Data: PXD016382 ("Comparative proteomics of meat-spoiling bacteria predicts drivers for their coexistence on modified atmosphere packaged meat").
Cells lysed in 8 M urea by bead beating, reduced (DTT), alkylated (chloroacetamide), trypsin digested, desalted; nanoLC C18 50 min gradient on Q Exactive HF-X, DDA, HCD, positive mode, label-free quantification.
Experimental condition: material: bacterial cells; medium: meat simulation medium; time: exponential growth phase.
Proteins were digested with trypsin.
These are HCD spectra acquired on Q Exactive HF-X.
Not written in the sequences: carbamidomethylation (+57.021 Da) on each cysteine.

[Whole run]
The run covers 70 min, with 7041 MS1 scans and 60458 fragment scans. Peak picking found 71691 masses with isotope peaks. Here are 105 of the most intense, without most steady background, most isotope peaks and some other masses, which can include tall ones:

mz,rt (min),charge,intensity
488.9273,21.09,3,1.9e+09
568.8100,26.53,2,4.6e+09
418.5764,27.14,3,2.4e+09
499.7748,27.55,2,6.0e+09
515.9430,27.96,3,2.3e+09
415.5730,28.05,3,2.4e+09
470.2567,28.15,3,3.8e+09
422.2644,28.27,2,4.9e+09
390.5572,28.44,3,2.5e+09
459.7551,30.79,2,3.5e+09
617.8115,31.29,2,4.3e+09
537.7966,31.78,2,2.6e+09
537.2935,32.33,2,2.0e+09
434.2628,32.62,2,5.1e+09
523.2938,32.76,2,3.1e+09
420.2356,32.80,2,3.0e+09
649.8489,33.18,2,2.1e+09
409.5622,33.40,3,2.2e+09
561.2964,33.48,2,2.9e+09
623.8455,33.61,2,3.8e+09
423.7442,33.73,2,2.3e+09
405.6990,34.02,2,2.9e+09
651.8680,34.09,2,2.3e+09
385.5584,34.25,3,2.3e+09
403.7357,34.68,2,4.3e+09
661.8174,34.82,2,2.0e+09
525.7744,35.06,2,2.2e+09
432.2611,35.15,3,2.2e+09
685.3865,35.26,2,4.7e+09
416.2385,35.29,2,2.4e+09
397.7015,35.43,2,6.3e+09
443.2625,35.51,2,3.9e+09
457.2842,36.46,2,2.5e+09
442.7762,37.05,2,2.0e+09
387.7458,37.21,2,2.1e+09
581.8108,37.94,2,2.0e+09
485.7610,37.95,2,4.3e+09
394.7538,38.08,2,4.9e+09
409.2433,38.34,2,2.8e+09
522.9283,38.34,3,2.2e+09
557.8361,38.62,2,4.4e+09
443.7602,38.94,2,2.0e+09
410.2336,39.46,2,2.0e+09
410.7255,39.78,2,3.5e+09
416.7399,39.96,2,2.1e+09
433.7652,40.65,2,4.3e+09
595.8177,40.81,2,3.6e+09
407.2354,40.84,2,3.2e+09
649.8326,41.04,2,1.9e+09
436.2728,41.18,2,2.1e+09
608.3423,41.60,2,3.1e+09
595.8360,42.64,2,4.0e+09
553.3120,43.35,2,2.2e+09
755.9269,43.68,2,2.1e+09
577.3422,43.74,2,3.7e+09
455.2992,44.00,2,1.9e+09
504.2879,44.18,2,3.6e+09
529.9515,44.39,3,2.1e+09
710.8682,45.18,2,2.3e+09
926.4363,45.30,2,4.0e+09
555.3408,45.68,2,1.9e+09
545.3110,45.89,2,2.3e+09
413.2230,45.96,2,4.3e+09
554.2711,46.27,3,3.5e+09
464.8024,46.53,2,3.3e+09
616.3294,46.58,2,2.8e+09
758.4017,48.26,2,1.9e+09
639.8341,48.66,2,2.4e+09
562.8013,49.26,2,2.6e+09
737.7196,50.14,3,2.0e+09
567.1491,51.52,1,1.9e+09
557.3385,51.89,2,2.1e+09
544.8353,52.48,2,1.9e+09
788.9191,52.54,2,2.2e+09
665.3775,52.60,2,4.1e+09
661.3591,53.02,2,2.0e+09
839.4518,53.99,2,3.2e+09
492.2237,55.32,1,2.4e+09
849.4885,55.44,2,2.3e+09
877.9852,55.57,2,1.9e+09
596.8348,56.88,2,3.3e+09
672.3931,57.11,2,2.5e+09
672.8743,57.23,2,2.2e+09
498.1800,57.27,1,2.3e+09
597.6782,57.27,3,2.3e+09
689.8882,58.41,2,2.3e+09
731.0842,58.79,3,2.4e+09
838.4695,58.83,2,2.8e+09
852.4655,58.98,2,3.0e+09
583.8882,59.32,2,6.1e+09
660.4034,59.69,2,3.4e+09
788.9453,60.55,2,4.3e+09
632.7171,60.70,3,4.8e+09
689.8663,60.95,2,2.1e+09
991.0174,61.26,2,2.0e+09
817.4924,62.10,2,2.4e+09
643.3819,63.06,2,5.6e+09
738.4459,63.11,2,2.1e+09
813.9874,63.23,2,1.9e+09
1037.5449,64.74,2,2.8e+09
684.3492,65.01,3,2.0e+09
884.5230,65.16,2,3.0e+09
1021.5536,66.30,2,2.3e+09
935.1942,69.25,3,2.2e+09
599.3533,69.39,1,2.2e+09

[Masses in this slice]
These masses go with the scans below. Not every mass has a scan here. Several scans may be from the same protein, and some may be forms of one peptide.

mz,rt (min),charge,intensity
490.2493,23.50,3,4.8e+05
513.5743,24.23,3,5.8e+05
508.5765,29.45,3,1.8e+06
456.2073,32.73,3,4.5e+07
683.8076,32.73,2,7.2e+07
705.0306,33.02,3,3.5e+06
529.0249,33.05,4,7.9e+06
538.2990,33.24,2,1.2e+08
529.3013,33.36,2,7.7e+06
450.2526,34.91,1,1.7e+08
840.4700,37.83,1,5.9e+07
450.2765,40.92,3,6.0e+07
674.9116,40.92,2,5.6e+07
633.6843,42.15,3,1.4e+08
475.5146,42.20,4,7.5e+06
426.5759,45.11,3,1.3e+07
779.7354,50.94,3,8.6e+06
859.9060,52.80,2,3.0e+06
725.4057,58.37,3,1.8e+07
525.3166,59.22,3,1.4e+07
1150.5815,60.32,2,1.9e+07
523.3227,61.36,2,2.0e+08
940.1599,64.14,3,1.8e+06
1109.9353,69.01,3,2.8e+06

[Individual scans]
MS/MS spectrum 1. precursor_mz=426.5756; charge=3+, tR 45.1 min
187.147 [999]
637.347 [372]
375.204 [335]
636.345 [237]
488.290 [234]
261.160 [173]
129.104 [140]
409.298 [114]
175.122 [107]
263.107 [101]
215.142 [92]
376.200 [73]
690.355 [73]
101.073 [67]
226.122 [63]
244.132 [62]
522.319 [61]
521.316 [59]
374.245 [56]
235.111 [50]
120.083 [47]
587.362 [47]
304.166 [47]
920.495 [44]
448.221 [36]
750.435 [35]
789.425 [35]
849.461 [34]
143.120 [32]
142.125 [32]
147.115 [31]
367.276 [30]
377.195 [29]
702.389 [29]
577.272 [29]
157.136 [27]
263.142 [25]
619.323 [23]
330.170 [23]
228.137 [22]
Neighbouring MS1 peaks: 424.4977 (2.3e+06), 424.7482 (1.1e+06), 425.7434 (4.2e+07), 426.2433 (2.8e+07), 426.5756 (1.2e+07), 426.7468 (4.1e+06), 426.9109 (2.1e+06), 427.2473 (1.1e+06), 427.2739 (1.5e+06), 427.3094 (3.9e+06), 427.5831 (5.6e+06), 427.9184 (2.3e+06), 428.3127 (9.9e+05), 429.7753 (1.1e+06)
Best hit: IDKAFDVLAER at M+1
Assignment confidence: very high
Source protein: Acetolactate synthase AlsS (CNY62_11360, A0A1D2LI52)
Explained peaks: 175.122: y1; 304.166: y2; 375.204: y3; 488.290: y4; 587.362: y5; 702.389: y6; 849.461: y7; 920.495: y8; 690.355: b6; 789.425: b7; 120.083: imm(F)

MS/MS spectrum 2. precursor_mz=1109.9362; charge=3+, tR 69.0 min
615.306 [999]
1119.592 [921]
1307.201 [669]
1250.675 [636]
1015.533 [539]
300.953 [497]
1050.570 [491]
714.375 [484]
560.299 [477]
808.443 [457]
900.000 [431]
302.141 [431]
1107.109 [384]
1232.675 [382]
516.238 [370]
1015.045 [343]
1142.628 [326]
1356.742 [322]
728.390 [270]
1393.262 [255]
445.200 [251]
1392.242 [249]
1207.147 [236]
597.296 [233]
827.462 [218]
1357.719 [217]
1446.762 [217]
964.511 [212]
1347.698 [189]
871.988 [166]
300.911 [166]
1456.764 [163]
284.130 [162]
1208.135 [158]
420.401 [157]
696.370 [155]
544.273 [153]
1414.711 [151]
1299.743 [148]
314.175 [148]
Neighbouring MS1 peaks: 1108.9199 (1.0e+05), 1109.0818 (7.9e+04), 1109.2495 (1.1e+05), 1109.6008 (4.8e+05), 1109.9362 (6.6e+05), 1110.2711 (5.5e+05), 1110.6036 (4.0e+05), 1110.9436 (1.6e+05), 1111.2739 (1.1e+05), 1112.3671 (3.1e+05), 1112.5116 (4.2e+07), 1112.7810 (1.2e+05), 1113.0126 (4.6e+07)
Best hit: VSDLEAVLSEALATEGPVVVDIPVDYRDNIK at M+1
Assignment confidence: very high
Source protein: Acetolactate synthase AlsS (CNY62_11360, A0A1D2LI52)
Explained peaks: 808.443: y6; 1119.592: y9; 560.299: y9++; 1232.675: y10; 1347.698: y11; 1446.762: y12; 900.000: y16++; 964.511: y17++; 1015.045: y18++; 1050.570: y19++; 1107.109: y20++; 1142.628: y21++; 1207.147: y22++; 1250.675: y23++; 1307.201: y24++; 1356.742: y25++; 1392.242: y26++; 1456.764: y27++; 302.141: b3; 544.273: b5; 615.306: b6; 714.375: b7; 827.462: b8; 284.130: b3-H2O; 597.296: b6-H2O; 696.370: b7-H2O; 314.175: internal LEA; 445.200: internal SDLE

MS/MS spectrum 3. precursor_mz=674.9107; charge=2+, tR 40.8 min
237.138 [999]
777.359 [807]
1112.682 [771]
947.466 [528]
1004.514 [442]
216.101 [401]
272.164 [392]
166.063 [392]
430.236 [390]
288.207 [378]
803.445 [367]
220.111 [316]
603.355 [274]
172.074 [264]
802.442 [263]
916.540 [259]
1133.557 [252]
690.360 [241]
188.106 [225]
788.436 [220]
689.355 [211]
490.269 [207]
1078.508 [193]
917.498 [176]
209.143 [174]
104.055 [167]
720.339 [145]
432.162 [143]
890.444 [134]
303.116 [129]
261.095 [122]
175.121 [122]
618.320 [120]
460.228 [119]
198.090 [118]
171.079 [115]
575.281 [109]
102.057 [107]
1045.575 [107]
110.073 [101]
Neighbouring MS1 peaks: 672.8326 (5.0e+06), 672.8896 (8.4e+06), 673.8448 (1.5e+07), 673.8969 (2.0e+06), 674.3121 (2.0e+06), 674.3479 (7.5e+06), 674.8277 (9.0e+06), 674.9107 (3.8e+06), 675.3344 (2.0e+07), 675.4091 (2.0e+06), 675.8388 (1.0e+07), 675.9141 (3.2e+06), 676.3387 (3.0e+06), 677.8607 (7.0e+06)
Best hit: VHPVTLVNTLQK
Assignment confidence: high
Source protein: Acetolactate synthase AlsS (CNY62_11360, A0A1D2LI52)
Explained peaks: 603.355: y5; 916.540: y8; 1112.682: y10; 237.138: b2; 209.143: a2; 110.073: imm(H)

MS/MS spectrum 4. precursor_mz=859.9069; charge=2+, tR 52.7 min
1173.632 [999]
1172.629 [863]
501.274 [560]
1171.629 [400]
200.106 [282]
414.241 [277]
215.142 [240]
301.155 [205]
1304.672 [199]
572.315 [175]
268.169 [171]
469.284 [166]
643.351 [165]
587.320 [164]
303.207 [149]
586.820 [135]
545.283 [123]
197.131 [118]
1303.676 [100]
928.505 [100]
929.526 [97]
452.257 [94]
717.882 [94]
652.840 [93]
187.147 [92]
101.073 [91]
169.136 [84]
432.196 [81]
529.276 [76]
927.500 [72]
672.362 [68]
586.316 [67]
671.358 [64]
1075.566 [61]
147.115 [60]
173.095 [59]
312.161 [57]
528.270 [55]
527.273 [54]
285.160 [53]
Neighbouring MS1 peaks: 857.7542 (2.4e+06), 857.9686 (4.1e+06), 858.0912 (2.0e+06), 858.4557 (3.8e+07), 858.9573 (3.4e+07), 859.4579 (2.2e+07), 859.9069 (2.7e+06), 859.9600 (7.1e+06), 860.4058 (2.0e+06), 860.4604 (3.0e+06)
Best hit: LGPVDFAM(ox)YAESM(ox)GAK
Assignment confidence: low
Source protein: Acetolactate synthase AlsS (CNY62_11360, A0A1D2LI52), if the peptide is right
Explained peaks: 147.115: y1; 268.169: b3

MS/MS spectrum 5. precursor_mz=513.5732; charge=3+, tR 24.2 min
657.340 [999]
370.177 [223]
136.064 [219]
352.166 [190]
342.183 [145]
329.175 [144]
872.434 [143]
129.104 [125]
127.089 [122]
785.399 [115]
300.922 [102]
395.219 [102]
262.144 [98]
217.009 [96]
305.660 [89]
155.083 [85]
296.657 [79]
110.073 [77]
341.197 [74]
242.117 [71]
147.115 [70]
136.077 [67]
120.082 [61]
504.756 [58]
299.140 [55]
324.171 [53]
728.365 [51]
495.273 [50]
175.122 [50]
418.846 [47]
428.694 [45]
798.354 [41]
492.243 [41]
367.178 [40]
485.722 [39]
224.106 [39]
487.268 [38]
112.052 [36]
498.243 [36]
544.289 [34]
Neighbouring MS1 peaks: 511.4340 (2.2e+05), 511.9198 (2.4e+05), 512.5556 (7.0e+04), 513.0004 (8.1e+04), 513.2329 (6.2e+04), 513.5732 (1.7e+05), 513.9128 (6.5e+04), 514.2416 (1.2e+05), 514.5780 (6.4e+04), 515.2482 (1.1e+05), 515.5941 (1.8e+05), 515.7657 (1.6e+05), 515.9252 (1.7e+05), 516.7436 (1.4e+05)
Best hit: RTHQSMDNAGFM(ox)K
Assignment confidence: very high
Source protein: Acetolactate synthase AlsS (CNY62_11360, A0A1D2LI52)
Explained peaks: 147.115: y1; 498.243: y4; 798.354: y7; 395.219: b3; 262.144: b4++; 305.660: b5++; 428.694: b7++; 485.722: b8++; 129.104: y1-H2O; 296.657: b5-H2O++; 110.073: imm(H); 120.082: imm(F)

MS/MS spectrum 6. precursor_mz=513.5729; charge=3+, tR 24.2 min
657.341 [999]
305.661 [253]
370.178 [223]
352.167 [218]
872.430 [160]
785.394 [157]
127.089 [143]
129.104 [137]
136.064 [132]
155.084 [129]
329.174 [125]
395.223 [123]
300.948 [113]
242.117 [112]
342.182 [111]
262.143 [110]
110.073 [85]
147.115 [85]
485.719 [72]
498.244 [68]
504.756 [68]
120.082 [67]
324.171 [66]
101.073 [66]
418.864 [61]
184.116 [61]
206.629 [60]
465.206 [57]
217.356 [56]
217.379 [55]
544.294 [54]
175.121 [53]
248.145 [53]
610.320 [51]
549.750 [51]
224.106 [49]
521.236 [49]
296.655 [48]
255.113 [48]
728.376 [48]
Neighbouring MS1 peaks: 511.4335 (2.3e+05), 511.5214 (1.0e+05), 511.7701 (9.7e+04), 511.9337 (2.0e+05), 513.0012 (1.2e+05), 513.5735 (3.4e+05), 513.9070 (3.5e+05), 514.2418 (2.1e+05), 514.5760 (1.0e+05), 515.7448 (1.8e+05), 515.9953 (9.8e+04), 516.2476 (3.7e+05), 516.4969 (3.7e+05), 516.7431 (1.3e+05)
The same precursor as scan 5 and at about the same time. Recurring here: scan 5's b3, b4++, b5++, b8++, y1 and y4.
Best hit: RTHQSMDNAGFM(ox)K
Assignment confidence: very high
Source protein: Acetolactate synthase AlsS (CNY62_11360, A0A1D2LI52)
Explained peaks: 147.115: y1; 498.244: y4; 465.206: y8++; 395.223: b3; 262.143: b4++; 610.320: b5; 305.661: b5++; 485.719: b8++; 521.236: b9++; 549.750: b10++; 129.104: y1-H2O; 296.655: b5-H2O++; 101.073: imm(Q); 110.073: imm(H); 120.082: imm(F)

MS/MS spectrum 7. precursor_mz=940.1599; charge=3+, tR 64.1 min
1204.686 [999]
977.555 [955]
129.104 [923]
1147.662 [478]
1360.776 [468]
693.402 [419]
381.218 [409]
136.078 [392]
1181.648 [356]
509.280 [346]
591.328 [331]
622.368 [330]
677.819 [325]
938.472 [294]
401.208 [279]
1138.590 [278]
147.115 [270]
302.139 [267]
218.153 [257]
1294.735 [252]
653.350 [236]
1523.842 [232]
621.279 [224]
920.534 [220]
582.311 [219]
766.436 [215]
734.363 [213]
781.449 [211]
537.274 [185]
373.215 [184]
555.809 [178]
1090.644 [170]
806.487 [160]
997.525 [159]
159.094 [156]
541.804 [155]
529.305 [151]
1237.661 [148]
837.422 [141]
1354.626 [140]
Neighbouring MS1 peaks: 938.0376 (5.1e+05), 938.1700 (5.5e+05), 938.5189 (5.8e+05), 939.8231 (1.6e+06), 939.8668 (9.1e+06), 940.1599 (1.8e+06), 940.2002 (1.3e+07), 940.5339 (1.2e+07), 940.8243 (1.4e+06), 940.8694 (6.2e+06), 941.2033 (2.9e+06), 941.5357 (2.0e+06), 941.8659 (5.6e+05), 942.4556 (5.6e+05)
Best hit: unidentified

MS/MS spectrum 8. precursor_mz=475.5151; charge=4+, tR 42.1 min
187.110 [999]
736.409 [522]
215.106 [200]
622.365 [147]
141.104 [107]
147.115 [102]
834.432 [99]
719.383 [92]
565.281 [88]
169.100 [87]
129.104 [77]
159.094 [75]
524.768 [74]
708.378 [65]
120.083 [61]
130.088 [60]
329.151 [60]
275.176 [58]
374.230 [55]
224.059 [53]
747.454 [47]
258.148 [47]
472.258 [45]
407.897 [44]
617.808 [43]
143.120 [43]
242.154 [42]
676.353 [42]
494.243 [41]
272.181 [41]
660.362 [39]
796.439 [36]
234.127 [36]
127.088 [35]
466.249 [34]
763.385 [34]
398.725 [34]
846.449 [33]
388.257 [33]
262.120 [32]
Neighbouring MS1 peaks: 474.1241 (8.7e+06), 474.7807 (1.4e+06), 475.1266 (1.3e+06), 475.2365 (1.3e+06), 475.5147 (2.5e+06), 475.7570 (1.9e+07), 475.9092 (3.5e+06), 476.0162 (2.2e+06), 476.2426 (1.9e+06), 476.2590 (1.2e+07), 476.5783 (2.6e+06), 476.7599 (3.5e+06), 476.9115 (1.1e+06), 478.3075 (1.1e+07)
Best hit: DVHAAAIPAVSAPHLGSASK
Assignment confidence: high
Source protein: Acetolactate synthase AlsS (CNY62_11360, A0A1D2LI52)
Explained peaks: 147.115: y1; 796.439: y8; 398.725: y8++; 407.897: y13+++; 215.106: b2; 494.243: b5; 565.281: b6; 129.104: y1-H2O; 130.088: y1-NH3; 660.362: b7-H2O; 187.110: a2; 466.249: a5; 141.104: internal PA-CO; 169.100: internal PA; 258.148: internal AVS

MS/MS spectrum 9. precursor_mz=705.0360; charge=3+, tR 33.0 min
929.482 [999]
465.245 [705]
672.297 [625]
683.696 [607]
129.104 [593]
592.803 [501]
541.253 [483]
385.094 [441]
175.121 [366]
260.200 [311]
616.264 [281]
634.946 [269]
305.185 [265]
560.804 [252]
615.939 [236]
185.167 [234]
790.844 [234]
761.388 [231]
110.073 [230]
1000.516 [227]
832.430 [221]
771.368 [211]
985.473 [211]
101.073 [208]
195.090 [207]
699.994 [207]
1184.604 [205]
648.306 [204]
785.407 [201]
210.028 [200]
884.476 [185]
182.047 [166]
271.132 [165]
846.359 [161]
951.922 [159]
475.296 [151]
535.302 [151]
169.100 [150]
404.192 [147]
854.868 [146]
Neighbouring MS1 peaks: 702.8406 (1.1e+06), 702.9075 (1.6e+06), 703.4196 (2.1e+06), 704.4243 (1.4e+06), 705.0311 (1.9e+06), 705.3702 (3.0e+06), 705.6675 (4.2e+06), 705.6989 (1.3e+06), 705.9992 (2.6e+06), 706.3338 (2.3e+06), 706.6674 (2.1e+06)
Best hit: DM(ox)QNNRPIKAPALEDQTR
Assignment confidence: high
Source protein: Acetolactate synthase AlsS (CNY62_11360, A0A1D2LI52)
Explained peaks: 175.121: y1; 648.306: y5; 761.388: y6; 832.430: y7; 929.482: y8; 465.245: y8++; 1000.516: y9; 985.473: b8; 1184.604: b10; 592.803: b10++; 683.696: precursor-CH4SO+++; 101.073: imm(Q)
Looks chimeric with: VLGHQSYVANDCVMHNDR, 3+, precursor 705.67. Ions: 404.192: y3; 541.253: y4; 672.297: y5; 771.368: y6; 785.407: b7; 884.476: b8

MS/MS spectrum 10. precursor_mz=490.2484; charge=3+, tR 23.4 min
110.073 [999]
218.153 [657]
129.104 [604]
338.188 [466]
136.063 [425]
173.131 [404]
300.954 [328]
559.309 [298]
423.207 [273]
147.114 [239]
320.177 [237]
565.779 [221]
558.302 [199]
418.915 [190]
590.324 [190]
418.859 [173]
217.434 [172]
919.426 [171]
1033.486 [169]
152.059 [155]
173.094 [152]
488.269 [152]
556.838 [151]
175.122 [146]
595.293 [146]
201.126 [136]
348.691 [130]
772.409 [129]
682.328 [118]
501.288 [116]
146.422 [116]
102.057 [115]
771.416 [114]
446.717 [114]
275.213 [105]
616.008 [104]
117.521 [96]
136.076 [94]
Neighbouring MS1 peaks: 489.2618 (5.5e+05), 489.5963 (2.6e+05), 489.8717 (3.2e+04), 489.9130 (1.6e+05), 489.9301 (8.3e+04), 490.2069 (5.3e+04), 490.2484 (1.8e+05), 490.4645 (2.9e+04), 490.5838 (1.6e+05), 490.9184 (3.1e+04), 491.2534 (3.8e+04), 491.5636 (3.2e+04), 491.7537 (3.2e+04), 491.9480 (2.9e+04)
Best hit: unidentified

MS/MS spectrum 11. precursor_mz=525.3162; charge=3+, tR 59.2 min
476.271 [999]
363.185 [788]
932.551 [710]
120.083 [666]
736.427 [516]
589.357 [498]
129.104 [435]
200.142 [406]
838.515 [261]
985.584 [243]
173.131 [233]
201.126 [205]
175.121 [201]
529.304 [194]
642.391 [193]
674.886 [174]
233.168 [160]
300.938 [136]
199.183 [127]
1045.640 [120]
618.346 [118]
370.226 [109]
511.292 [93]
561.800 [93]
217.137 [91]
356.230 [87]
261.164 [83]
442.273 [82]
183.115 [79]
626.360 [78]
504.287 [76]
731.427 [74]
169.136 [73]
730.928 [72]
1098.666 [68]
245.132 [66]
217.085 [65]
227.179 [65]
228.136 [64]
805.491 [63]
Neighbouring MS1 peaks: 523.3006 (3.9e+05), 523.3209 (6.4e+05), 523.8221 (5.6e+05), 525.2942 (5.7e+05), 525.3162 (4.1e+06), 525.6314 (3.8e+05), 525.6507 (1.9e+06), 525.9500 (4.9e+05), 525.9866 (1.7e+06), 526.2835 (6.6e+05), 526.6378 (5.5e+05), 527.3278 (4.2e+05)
Best hit: LSEAKLPVFLLGMR
Assignment confidence: very high
Source protein: Acetolactate synthase AlsS (CNY62_11360, A0A1D2LI52)
Explained peaks: 175.121: y1; 363.185: y3; 476.271: y4; 589.357: y5; 736.427: y6; 932.551: y8; 1045.640: y9; 730.928: y13++; 201.126: b2; 529.304: b5; 642.391: b6; 370.226: b7++; 838.515: b8; 985.584: b9; 1098.666: b10; 183.115: b2-H2O; 511.292: b5-H2O; 173.131: a2; 199.183: internal LL-CO; 200.142: internal AK; 217.085: internal SE; 227.179: internal LL; 233.168: internal FL-CO; 261.164: internal FL; 442.273: internal EAKL; 120.083: imm(F); 731.427: y13++ isotope

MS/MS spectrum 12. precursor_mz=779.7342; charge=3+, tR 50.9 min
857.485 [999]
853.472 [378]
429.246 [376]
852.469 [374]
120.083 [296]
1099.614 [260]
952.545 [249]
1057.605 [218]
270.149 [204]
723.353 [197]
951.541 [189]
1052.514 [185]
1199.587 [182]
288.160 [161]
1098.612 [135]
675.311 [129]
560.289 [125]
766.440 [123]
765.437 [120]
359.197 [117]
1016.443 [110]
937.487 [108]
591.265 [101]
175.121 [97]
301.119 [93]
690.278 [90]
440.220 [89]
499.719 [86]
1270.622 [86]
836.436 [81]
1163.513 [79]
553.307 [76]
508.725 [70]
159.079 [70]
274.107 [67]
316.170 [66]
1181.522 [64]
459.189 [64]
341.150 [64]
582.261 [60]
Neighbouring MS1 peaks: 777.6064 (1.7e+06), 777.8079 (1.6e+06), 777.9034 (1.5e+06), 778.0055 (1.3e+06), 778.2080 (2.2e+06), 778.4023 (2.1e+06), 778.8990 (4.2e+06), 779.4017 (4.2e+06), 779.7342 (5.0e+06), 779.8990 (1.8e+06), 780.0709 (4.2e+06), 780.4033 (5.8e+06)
Best hit: EAM(ox)M(ox)GRPGATFVSIPQDVISAK
Assignment confidence: low
Source protein: Acetolactate synthase AlsS (CNY62_11360, A0A1D2LI52), if the peptide is right
Explained peaks: 857.485: y8; 429.246: y8++; 1057.605: y10; 1181.522: b11; 591.265: b11++; 288.160: y3-NH3; 690.278: b6-H2O; 1016.443: b10-H2O; 508.725: b10-H2O++; 1163.513: b11-H2O; 582.261: b11-H2O++; 675.311: b13-H2O++; 159.079: internal SA; 341.150: internal PQD; 440.220: internal PQDV; 553.307: internal PQDVI; 120.083: imm(F)
Looks chimeric with: SSLAFDTLYAEGQR, 2+, precursor 779.40. Ions: 175.121: y1; 359.197: b4; 560.289: y5; 723.353: y6; 836.436: y7; 937.487: y8; 1052.514: y9; 1199.587: y10; 1270.622: y11

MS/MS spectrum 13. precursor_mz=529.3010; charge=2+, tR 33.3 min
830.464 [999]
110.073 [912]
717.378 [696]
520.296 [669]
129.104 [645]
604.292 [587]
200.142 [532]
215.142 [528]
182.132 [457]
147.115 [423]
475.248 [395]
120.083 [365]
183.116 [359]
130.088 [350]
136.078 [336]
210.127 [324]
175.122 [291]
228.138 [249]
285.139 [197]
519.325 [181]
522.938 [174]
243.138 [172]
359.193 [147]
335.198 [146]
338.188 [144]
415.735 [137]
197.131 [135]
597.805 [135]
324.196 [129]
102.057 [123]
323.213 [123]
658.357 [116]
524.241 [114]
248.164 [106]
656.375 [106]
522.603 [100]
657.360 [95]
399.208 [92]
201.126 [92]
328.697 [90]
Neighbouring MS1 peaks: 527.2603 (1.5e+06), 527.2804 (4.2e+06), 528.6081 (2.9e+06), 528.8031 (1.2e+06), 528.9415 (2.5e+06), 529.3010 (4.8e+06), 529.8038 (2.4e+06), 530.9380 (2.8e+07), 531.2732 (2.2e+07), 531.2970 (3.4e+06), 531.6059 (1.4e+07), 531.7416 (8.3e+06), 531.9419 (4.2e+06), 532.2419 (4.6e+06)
Best hit: QVILEHYR
Assignment confidence: very high
Source protein: Iron-sulfur cluster assembly sulfur-transfer protein (Zn(2+)-dependent) (sufU, A0A1D2LW02)
Explained peaks: 175.122: y1; 338.188: y2; 475.248: y3; 604.292: y4; 717.378: y5; 359.193: y5++; 830.464: y6; 415.735: y6++; 228.138: b2; 210.127: b2-H2O; 323.213: b3-H2O; 324.196: b3-NH3; 200.142: a2; 520.296: precursor-H2O++; 215.142: internal LE-CO; 243.138: internal LE; 102.057: imm(E); 110.073: imm(H); 136.078: imm(Y)

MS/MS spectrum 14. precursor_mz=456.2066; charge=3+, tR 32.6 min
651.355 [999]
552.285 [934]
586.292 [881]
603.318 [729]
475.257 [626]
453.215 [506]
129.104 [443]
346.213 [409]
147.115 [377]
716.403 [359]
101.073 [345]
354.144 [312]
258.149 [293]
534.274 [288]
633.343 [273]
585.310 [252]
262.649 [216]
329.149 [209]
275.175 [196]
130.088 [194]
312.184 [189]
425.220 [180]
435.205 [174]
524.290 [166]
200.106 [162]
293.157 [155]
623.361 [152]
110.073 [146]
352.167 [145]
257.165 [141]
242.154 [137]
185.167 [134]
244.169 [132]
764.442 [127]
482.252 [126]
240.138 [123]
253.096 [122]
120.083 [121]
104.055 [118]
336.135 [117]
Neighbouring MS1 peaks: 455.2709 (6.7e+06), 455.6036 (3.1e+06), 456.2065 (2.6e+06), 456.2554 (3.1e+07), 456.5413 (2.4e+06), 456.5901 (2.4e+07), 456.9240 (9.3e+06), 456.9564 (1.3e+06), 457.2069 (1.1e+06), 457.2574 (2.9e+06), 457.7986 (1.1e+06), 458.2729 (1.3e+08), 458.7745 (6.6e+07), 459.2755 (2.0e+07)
Best hit: THQSMDNAGFMK
Assignment confidence: high
Source protein: Acetolactate synthase AlsS (CNY62_11360, A0A1D2LI52)
Explained peaks: 147.115: y1; 425.220: y3; 482.252: y4; 130.088: y1-NH3; 104.055: imm(M); 110.073: imm(H); 120.083: imm(F)

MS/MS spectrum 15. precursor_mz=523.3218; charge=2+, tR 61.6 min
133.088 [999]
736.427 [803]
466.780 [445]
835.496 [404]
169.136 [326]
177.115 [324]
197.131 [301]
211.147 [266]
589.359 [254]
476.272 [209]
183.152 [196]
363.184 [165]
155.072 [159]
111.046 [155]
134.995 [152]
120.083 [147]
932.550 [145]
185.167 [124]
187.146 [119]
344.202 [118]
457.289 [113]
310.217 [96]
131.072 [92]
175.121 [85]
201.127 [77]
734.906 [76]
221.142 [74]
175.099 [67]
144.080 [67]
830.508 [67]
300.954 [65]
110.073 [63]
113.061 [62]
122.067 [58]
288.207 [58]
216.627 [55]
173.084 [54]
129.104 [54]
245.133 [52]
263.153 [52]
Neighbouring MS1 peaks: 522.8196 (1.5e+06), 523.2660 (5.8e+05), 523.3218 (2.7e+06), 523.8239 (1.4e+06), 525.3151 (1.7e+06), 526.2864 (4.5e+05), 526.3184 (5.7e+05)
Against scan 11, this peptide measures about 528.30 Da lighter. The peaks in common include that scan's y1, y3, y4, y5, y6 and y8. Moved by the same mass, divided by the ion's charge: that scan's b8 to 310.217 (b3 here), b9 to 457.289 (b4 here), y13++ to 466.780 (y8++ here).
Best hit: LPVFLLGMR
Assignment confidence: very high
Source protein: Acetolactate synthase AlsS (CNY62_11360, A0A1D2LI52)
Explained peaks: 175.121: y1; 363.184: y3; 476.272: y4; 589.359: y5; 736.427: y6; 835.496: y7; 932.550: y8; 466.780: y8++; 211.147: b2; 310.217: b3; 457.289: b4; 183.152: a2; 169.136: internal PV-CO; 197.131: internal PV; 344.202: internal PVF; 120.083: imm(F)

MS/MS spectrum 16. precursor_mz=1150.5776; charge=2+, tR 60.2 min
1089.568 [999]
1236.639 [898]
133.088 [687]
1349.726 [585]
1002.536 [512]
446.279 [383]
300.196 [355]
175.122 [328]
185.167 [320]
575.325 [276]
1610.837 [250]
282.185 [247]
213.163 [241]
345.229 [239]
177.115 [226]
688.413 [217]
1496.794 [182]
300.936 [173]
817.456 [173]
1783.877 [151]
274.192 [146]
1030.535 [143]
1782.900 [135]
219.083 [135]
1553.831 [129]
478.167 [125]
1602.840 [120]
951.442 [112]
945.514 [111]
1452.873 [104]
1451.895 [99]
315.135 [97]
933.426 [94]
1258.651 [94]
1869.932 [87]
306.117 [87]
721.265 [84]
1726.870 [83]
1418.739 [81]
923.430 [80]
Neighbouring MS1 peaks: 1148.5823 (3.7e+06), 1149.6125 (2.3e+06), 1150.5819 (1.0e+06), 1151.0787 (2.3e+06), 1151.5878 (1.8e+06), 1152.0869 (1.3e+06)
Best hit: VISMSGDGGFLFSGQELETAVR
Assignment confidence: very high
Source protein: Acetolactate synthase AlsS (CNY62_11360, A0A1D2LI52)
Explained peaks: 175.122: y1; 274.192: y2; 345.229: y3; 446.279: y4; 575.325: y5; 688.413: y6; 817.456: y7; 945.514: y8; 1002.536: y9; 1089.568: y10; 1236.639: y11; 1349.726: y12; 1496.794: y13; 1553.831: y14; 1610.837: y15; 1782.900: y17; 1869.932: y18; 213.163: b2; 300.196: b3; 951.442: b10; 282.185: b3-H2O; 933.426: b10-H2O; 185.167: a2; 219.083: internal SM; 306.117: internal SMS; 315.135: internal GQE

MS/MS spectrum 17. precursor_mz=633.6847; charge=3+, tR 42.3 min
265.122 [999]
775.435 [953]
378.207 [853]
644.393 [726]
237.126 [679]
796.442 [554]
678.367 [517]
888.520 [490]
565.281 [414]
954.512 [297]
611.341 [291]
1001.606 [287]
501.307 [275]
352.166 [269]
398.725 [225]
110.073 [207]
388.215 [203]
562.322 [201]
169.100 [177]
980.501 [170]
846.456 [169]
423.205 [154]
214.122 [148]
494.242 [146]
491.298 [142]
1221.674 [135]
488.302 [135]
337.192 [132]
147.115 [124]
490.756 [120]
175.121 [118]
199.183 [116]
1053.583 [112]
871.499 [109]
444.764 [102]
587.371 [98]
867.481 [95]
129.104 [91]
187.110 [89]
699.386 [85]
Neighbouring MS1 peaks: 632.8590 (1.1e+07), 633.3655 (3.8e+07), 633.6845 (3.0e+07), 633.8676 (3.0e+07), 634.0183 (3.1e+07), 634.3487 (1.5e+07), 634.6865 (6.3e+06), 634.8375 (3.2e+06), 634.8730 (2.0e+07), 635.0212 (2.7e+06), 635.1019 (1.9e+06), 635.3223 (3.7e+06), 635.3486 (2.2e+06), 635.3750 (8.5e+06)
Same neutral mass as scan 8, at another charge and at about the same time. The peaks in common include that scan's b5, b6, y1, y8 and y8++.
Best hit: DVHAAAIPAVSAPHLGSASK
Assignment confidence: very high
Source protein: Acetolactate synthase AlsS (CNY62_11360, A0A1D2LI52)
Explained peaks: 147.115: y1; 562.322: y6; 699.386: y7; 796.442: y8; 398.725: y8++; 867.481: y9; 954.512: y10; 1053.583: y11; 1221.674: y13; 611.341: y13++; 352.166: b3; 423.205: b4; 494.242: b5; 565.281: b6; 678.367: b7; 388.215: b8++; 846.456: b9; 129.104: y1-H2O; 187.110: a2; 214.122: internal AAA; 110.073: imm(H)
Looks chimeric with: TYLIMGVANKR, 2+, precursor 633.37. Ions: 175.121: y1; 265.122: b2; 378.207: b3; 488.302: y4; 587.371: y5; 644.393: y6; 775.435: y7; 888.520: y8; 1001.606: y9

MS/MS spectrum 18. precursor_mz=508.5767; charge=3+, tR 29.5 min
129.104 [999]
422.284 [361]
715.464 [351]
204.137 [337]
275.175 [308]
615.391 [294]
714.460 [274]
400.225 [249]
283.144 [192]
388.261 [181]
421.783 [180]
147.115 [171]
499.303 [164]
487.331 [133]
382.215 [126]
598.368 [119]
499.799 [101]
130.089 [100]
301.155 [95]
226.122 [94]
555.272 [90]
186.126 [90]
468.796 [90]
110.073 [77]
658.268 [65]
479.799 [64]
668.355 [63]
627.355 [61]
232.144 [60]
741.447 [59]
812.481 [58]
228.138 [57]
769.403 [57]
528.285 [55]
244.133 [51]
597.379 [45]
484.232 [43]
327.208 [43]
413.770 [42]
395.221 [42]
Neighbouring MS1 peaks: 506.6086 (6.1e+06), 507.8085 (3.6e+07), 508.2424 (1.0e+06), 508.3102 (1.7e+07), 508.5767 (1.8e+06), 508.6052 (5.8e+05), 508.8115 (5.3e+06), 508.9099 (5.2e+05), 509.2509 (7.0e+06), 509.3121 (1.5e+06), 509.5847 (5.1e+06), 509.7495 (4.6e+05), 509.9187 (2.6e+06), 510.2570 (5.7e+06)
Best hit: RTHQSMDNAGFMK at M+1
Assignment confidence: low
Source protein: Acetolactate synthase AlsS (CNY62_11360, A0A1D2LI52), if the peptide is right
Explained peaks: 147.115: y1; 395.221: b3; 130.089: y1-NH3; 110.073: imm(H)

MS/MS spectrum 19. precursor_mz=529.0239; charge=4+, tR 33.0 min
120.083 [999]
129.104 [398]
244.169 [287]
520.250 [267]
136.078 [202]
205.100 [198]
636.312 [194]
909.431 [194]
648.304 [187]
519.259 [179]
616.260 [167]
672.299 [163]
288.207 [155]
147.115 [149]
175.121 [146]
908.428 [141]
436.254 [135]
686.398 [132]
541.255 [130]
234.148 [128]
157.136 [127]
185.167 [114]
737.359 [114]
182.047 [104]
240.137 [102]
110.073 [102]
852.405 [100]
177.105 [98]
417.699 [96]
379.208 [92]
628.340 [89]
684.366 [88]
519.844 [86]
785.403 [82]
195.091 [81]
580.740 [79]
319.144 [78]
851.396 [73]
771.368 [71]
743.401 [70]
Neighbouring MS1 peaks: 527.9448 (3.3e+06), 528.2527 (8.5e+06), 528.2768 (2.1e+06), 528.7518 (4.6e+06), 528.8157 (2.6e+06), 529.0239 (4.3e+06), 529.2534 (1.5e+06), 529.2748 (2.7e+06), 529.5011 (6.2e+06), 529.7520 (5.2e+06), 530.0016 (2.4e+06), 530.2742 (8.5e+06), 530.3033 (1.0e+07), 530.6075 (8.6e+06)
Best hit: DM(ox)QNNRPIKAPALEDQTR
Assignment confidence: low
Source protein: Acetolactate synthase AlsS (CNY62_11360, A0A1D2LI52), if the peptide is right
Explained peaks: 175.121: y1; 519.259: y4; 648.304: y5

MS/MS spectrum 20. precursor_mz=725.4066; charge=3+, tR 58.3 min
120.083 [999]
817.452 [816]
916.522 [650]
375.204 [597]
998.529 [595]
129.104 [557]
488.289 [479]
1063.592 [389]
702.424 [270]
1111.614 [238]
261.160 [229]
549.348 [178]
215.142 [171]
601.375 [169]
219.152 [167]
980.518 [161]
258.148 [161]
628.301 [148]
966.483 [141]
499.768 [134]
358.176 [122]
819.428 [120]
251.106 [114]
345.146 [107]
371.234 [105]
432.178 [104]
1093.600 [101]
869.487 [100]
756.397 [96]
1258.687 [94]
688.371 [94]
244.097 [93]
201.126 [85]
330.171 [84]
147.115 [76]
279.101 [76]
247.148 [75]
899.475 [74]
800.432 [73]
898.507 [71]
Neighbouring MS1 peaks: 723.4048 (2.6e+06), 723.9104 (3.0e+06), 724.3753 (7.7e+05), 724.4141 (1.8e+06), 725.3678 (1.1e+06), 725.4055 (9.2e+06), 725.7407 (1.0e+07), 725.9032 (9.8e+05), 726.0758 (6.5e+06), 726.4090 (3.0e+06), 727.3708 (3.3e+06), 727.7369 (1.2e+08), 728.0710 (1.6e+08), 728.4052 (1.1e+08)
Best hit: EIKPVSTGADLFVDTLINNK
Assignment confidence: very high
Source protein: Acetolactate synthase AlsS (CNY62_11360, A0A1D2LI52)
Explained peaks: 147.115: y1; 261.160: y2; 375.204: y3; 488.289: y4; 601.375: y5; 702.424: y6; 817.452: y7; 916.522: y8; 1063.592: y9; 371.234: b3; 998.529: b10; 499.768: b10++; 1111.614: b11; 1258.687: b12; 129.104: y1-H2O; 358.176: y3-NH3; 800.432: y7-NH3; 898.507: y8-H2O; 549.348: b5-H2O; 980.518: b10-H2O; 1093.600: b11-H2O; 215.142: a2; 219.152: internal FV-CO; 244.097: internal GAD; 247.148: internal FV; 330.171: internal DTL; 345.146: internal TGAD; 120.083: imm(F)

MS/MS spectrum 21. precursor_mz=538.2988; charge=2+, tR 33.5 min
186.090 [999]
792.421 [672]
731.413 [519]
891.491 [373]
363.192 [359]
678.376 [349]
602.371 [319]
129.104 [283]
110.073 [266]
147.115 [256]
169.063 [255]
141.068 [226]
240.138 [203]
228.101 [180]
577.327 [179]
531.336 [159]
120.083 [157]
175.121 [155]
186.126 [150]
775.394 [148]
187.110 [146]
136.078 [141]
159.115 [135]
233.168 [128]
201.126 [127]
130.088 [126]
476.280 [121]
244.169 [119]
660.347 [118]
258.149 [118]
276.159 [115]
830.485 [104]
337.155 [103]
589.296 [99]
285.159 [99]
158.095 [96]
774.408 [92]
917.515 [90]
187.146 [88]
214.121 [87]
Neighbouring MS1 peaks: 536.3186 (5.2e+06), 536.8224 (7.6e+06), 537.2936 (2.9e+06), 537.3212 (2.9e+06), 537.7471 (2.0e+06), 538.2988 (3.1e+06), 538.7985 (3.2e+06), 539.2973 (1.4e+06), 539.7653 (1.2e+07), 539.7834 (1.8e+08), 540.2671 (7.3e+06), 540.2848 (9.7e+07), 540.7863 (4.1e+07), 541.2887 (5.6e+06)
Best hit: ASSVEATAAIR
Assignment confidence: very high
Source protein: Acetolactate synthase AlsS (CNY62_11360, A0A1D2LI52)
Explained peaks: 175.121: y1; 531.336: y5; 602.371: y6; 731.413: y7; 830.485: y8; 917.515: y9; 158.095: y1-NH3; 141.068: b2-H2O; 228.101: b3-H2O

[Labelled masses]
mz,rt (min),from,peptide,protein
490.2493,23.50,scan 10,unlabelled,-
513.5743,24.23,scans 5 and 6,RTHQSMDNAGFM(ox)K,Acetolactate synthase AlsS (A0A1D2LI52)
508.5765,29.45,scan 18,RTHQSMDNAGFMK at M+1 (only a guess),"Acetolactate synthase AlsS (A0A1D2LI52), if the peptide is right"
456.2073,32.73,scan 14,THQSMDNAGFMK,Acetolactate synthase AlsS (A0A1D2LI52)
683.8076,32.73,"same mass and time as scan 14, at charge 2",THQSMDNAGFMK,Acetolactate synthase AlsS (A0A1D2LI52)
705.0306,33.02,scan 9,DM(ox)QNNRPIKAPALEDQTR,Acetolactate synthase AlsS (A0A1D2LI52)
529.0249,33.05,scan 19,DM(ox)QNNRPIKAPALEDQTR (uncertain),"Acetolactate synthase AlsS (A0A1D2LI52), if the peptide is right"
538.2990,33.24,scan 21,ASSVEATAAIR,Acetolactate synthase AlsS (A0A1D2LI52)
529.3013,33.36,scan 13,QVILEHYR,sufU
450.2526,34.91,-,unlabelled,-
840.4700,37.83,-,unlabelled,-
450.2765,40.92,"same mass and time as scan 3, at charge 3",VHPVTLVNTLQK,Acetolactate synthase AlsS (A0A1D2LI52)
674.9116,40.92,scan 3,VHPVTLVNTLQK,Acetolactate synthase AlsS (A0A1D2LI52)
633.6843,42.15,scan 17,DVHAAAIPAVSAPHLGSASK,Acetolactate synthase AlsS (A0A1D2LI52)
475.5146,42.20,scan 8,DVHAAAIPAVSAPHLGSASK,Acetolactate synthase AlsS (A0A1D2LI52)
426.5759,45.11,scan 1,IDKAFDVLAER at M+1,Acetolactate synthase AlsS (A0A1D2LI52)
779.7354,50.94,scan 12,EAM(ox)M(ox)GRPGATFVSIPQDVISAK (uncertain),"Acetolactate synthase AlsS (A0A1D2LI52), if the peptide is right"
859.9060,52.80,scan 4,LGPVDFAM(ox)YAESM(ox)GAK (uncertain),"Acetolactate synthase AlsS (A0A1D2LI52), if the peptide is right"
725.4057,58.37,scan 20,EIKPVSTGADLFVDTLINNK,Acetolactate synthase AlsS (A0A1D2LI52)
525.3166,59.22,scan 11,LSEAKLPVFLLGMR,Acetolactate synthase AlsS (A0A1D2LI52)
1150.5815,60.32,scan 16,VISMSGDGGFLFSGQELETAVR,Acetolactate synthase AlsS (A0A1D2LI52)
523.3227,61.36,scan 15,LPVFLLGMR,Acetolactate synthase AlsS (A0A1D2LI52)
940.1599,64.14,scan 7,unlabelled,-
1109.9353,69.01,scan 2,VSDLEAVLSEALATEGPVVVDIPVDYRDNIK at M+1,Acetolactate synthase AlsS (A0A1D2LI52)

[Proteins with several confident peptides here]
- Scans 1, 2, 3, 5, 6, 8, 9, 11, 14, 15, 16, 17, 20 and 21: 12 peptides of Acetolactate synthase AlsS (CNY62_11360, A0A1D2LI52). These scans cover residues 7-26, 38-48, 118-130, 177-196, 206-230, 356-385, 444-465 and 521-551 of its 562 residues. Scans 4, 12, 18 and 19 may belong here too.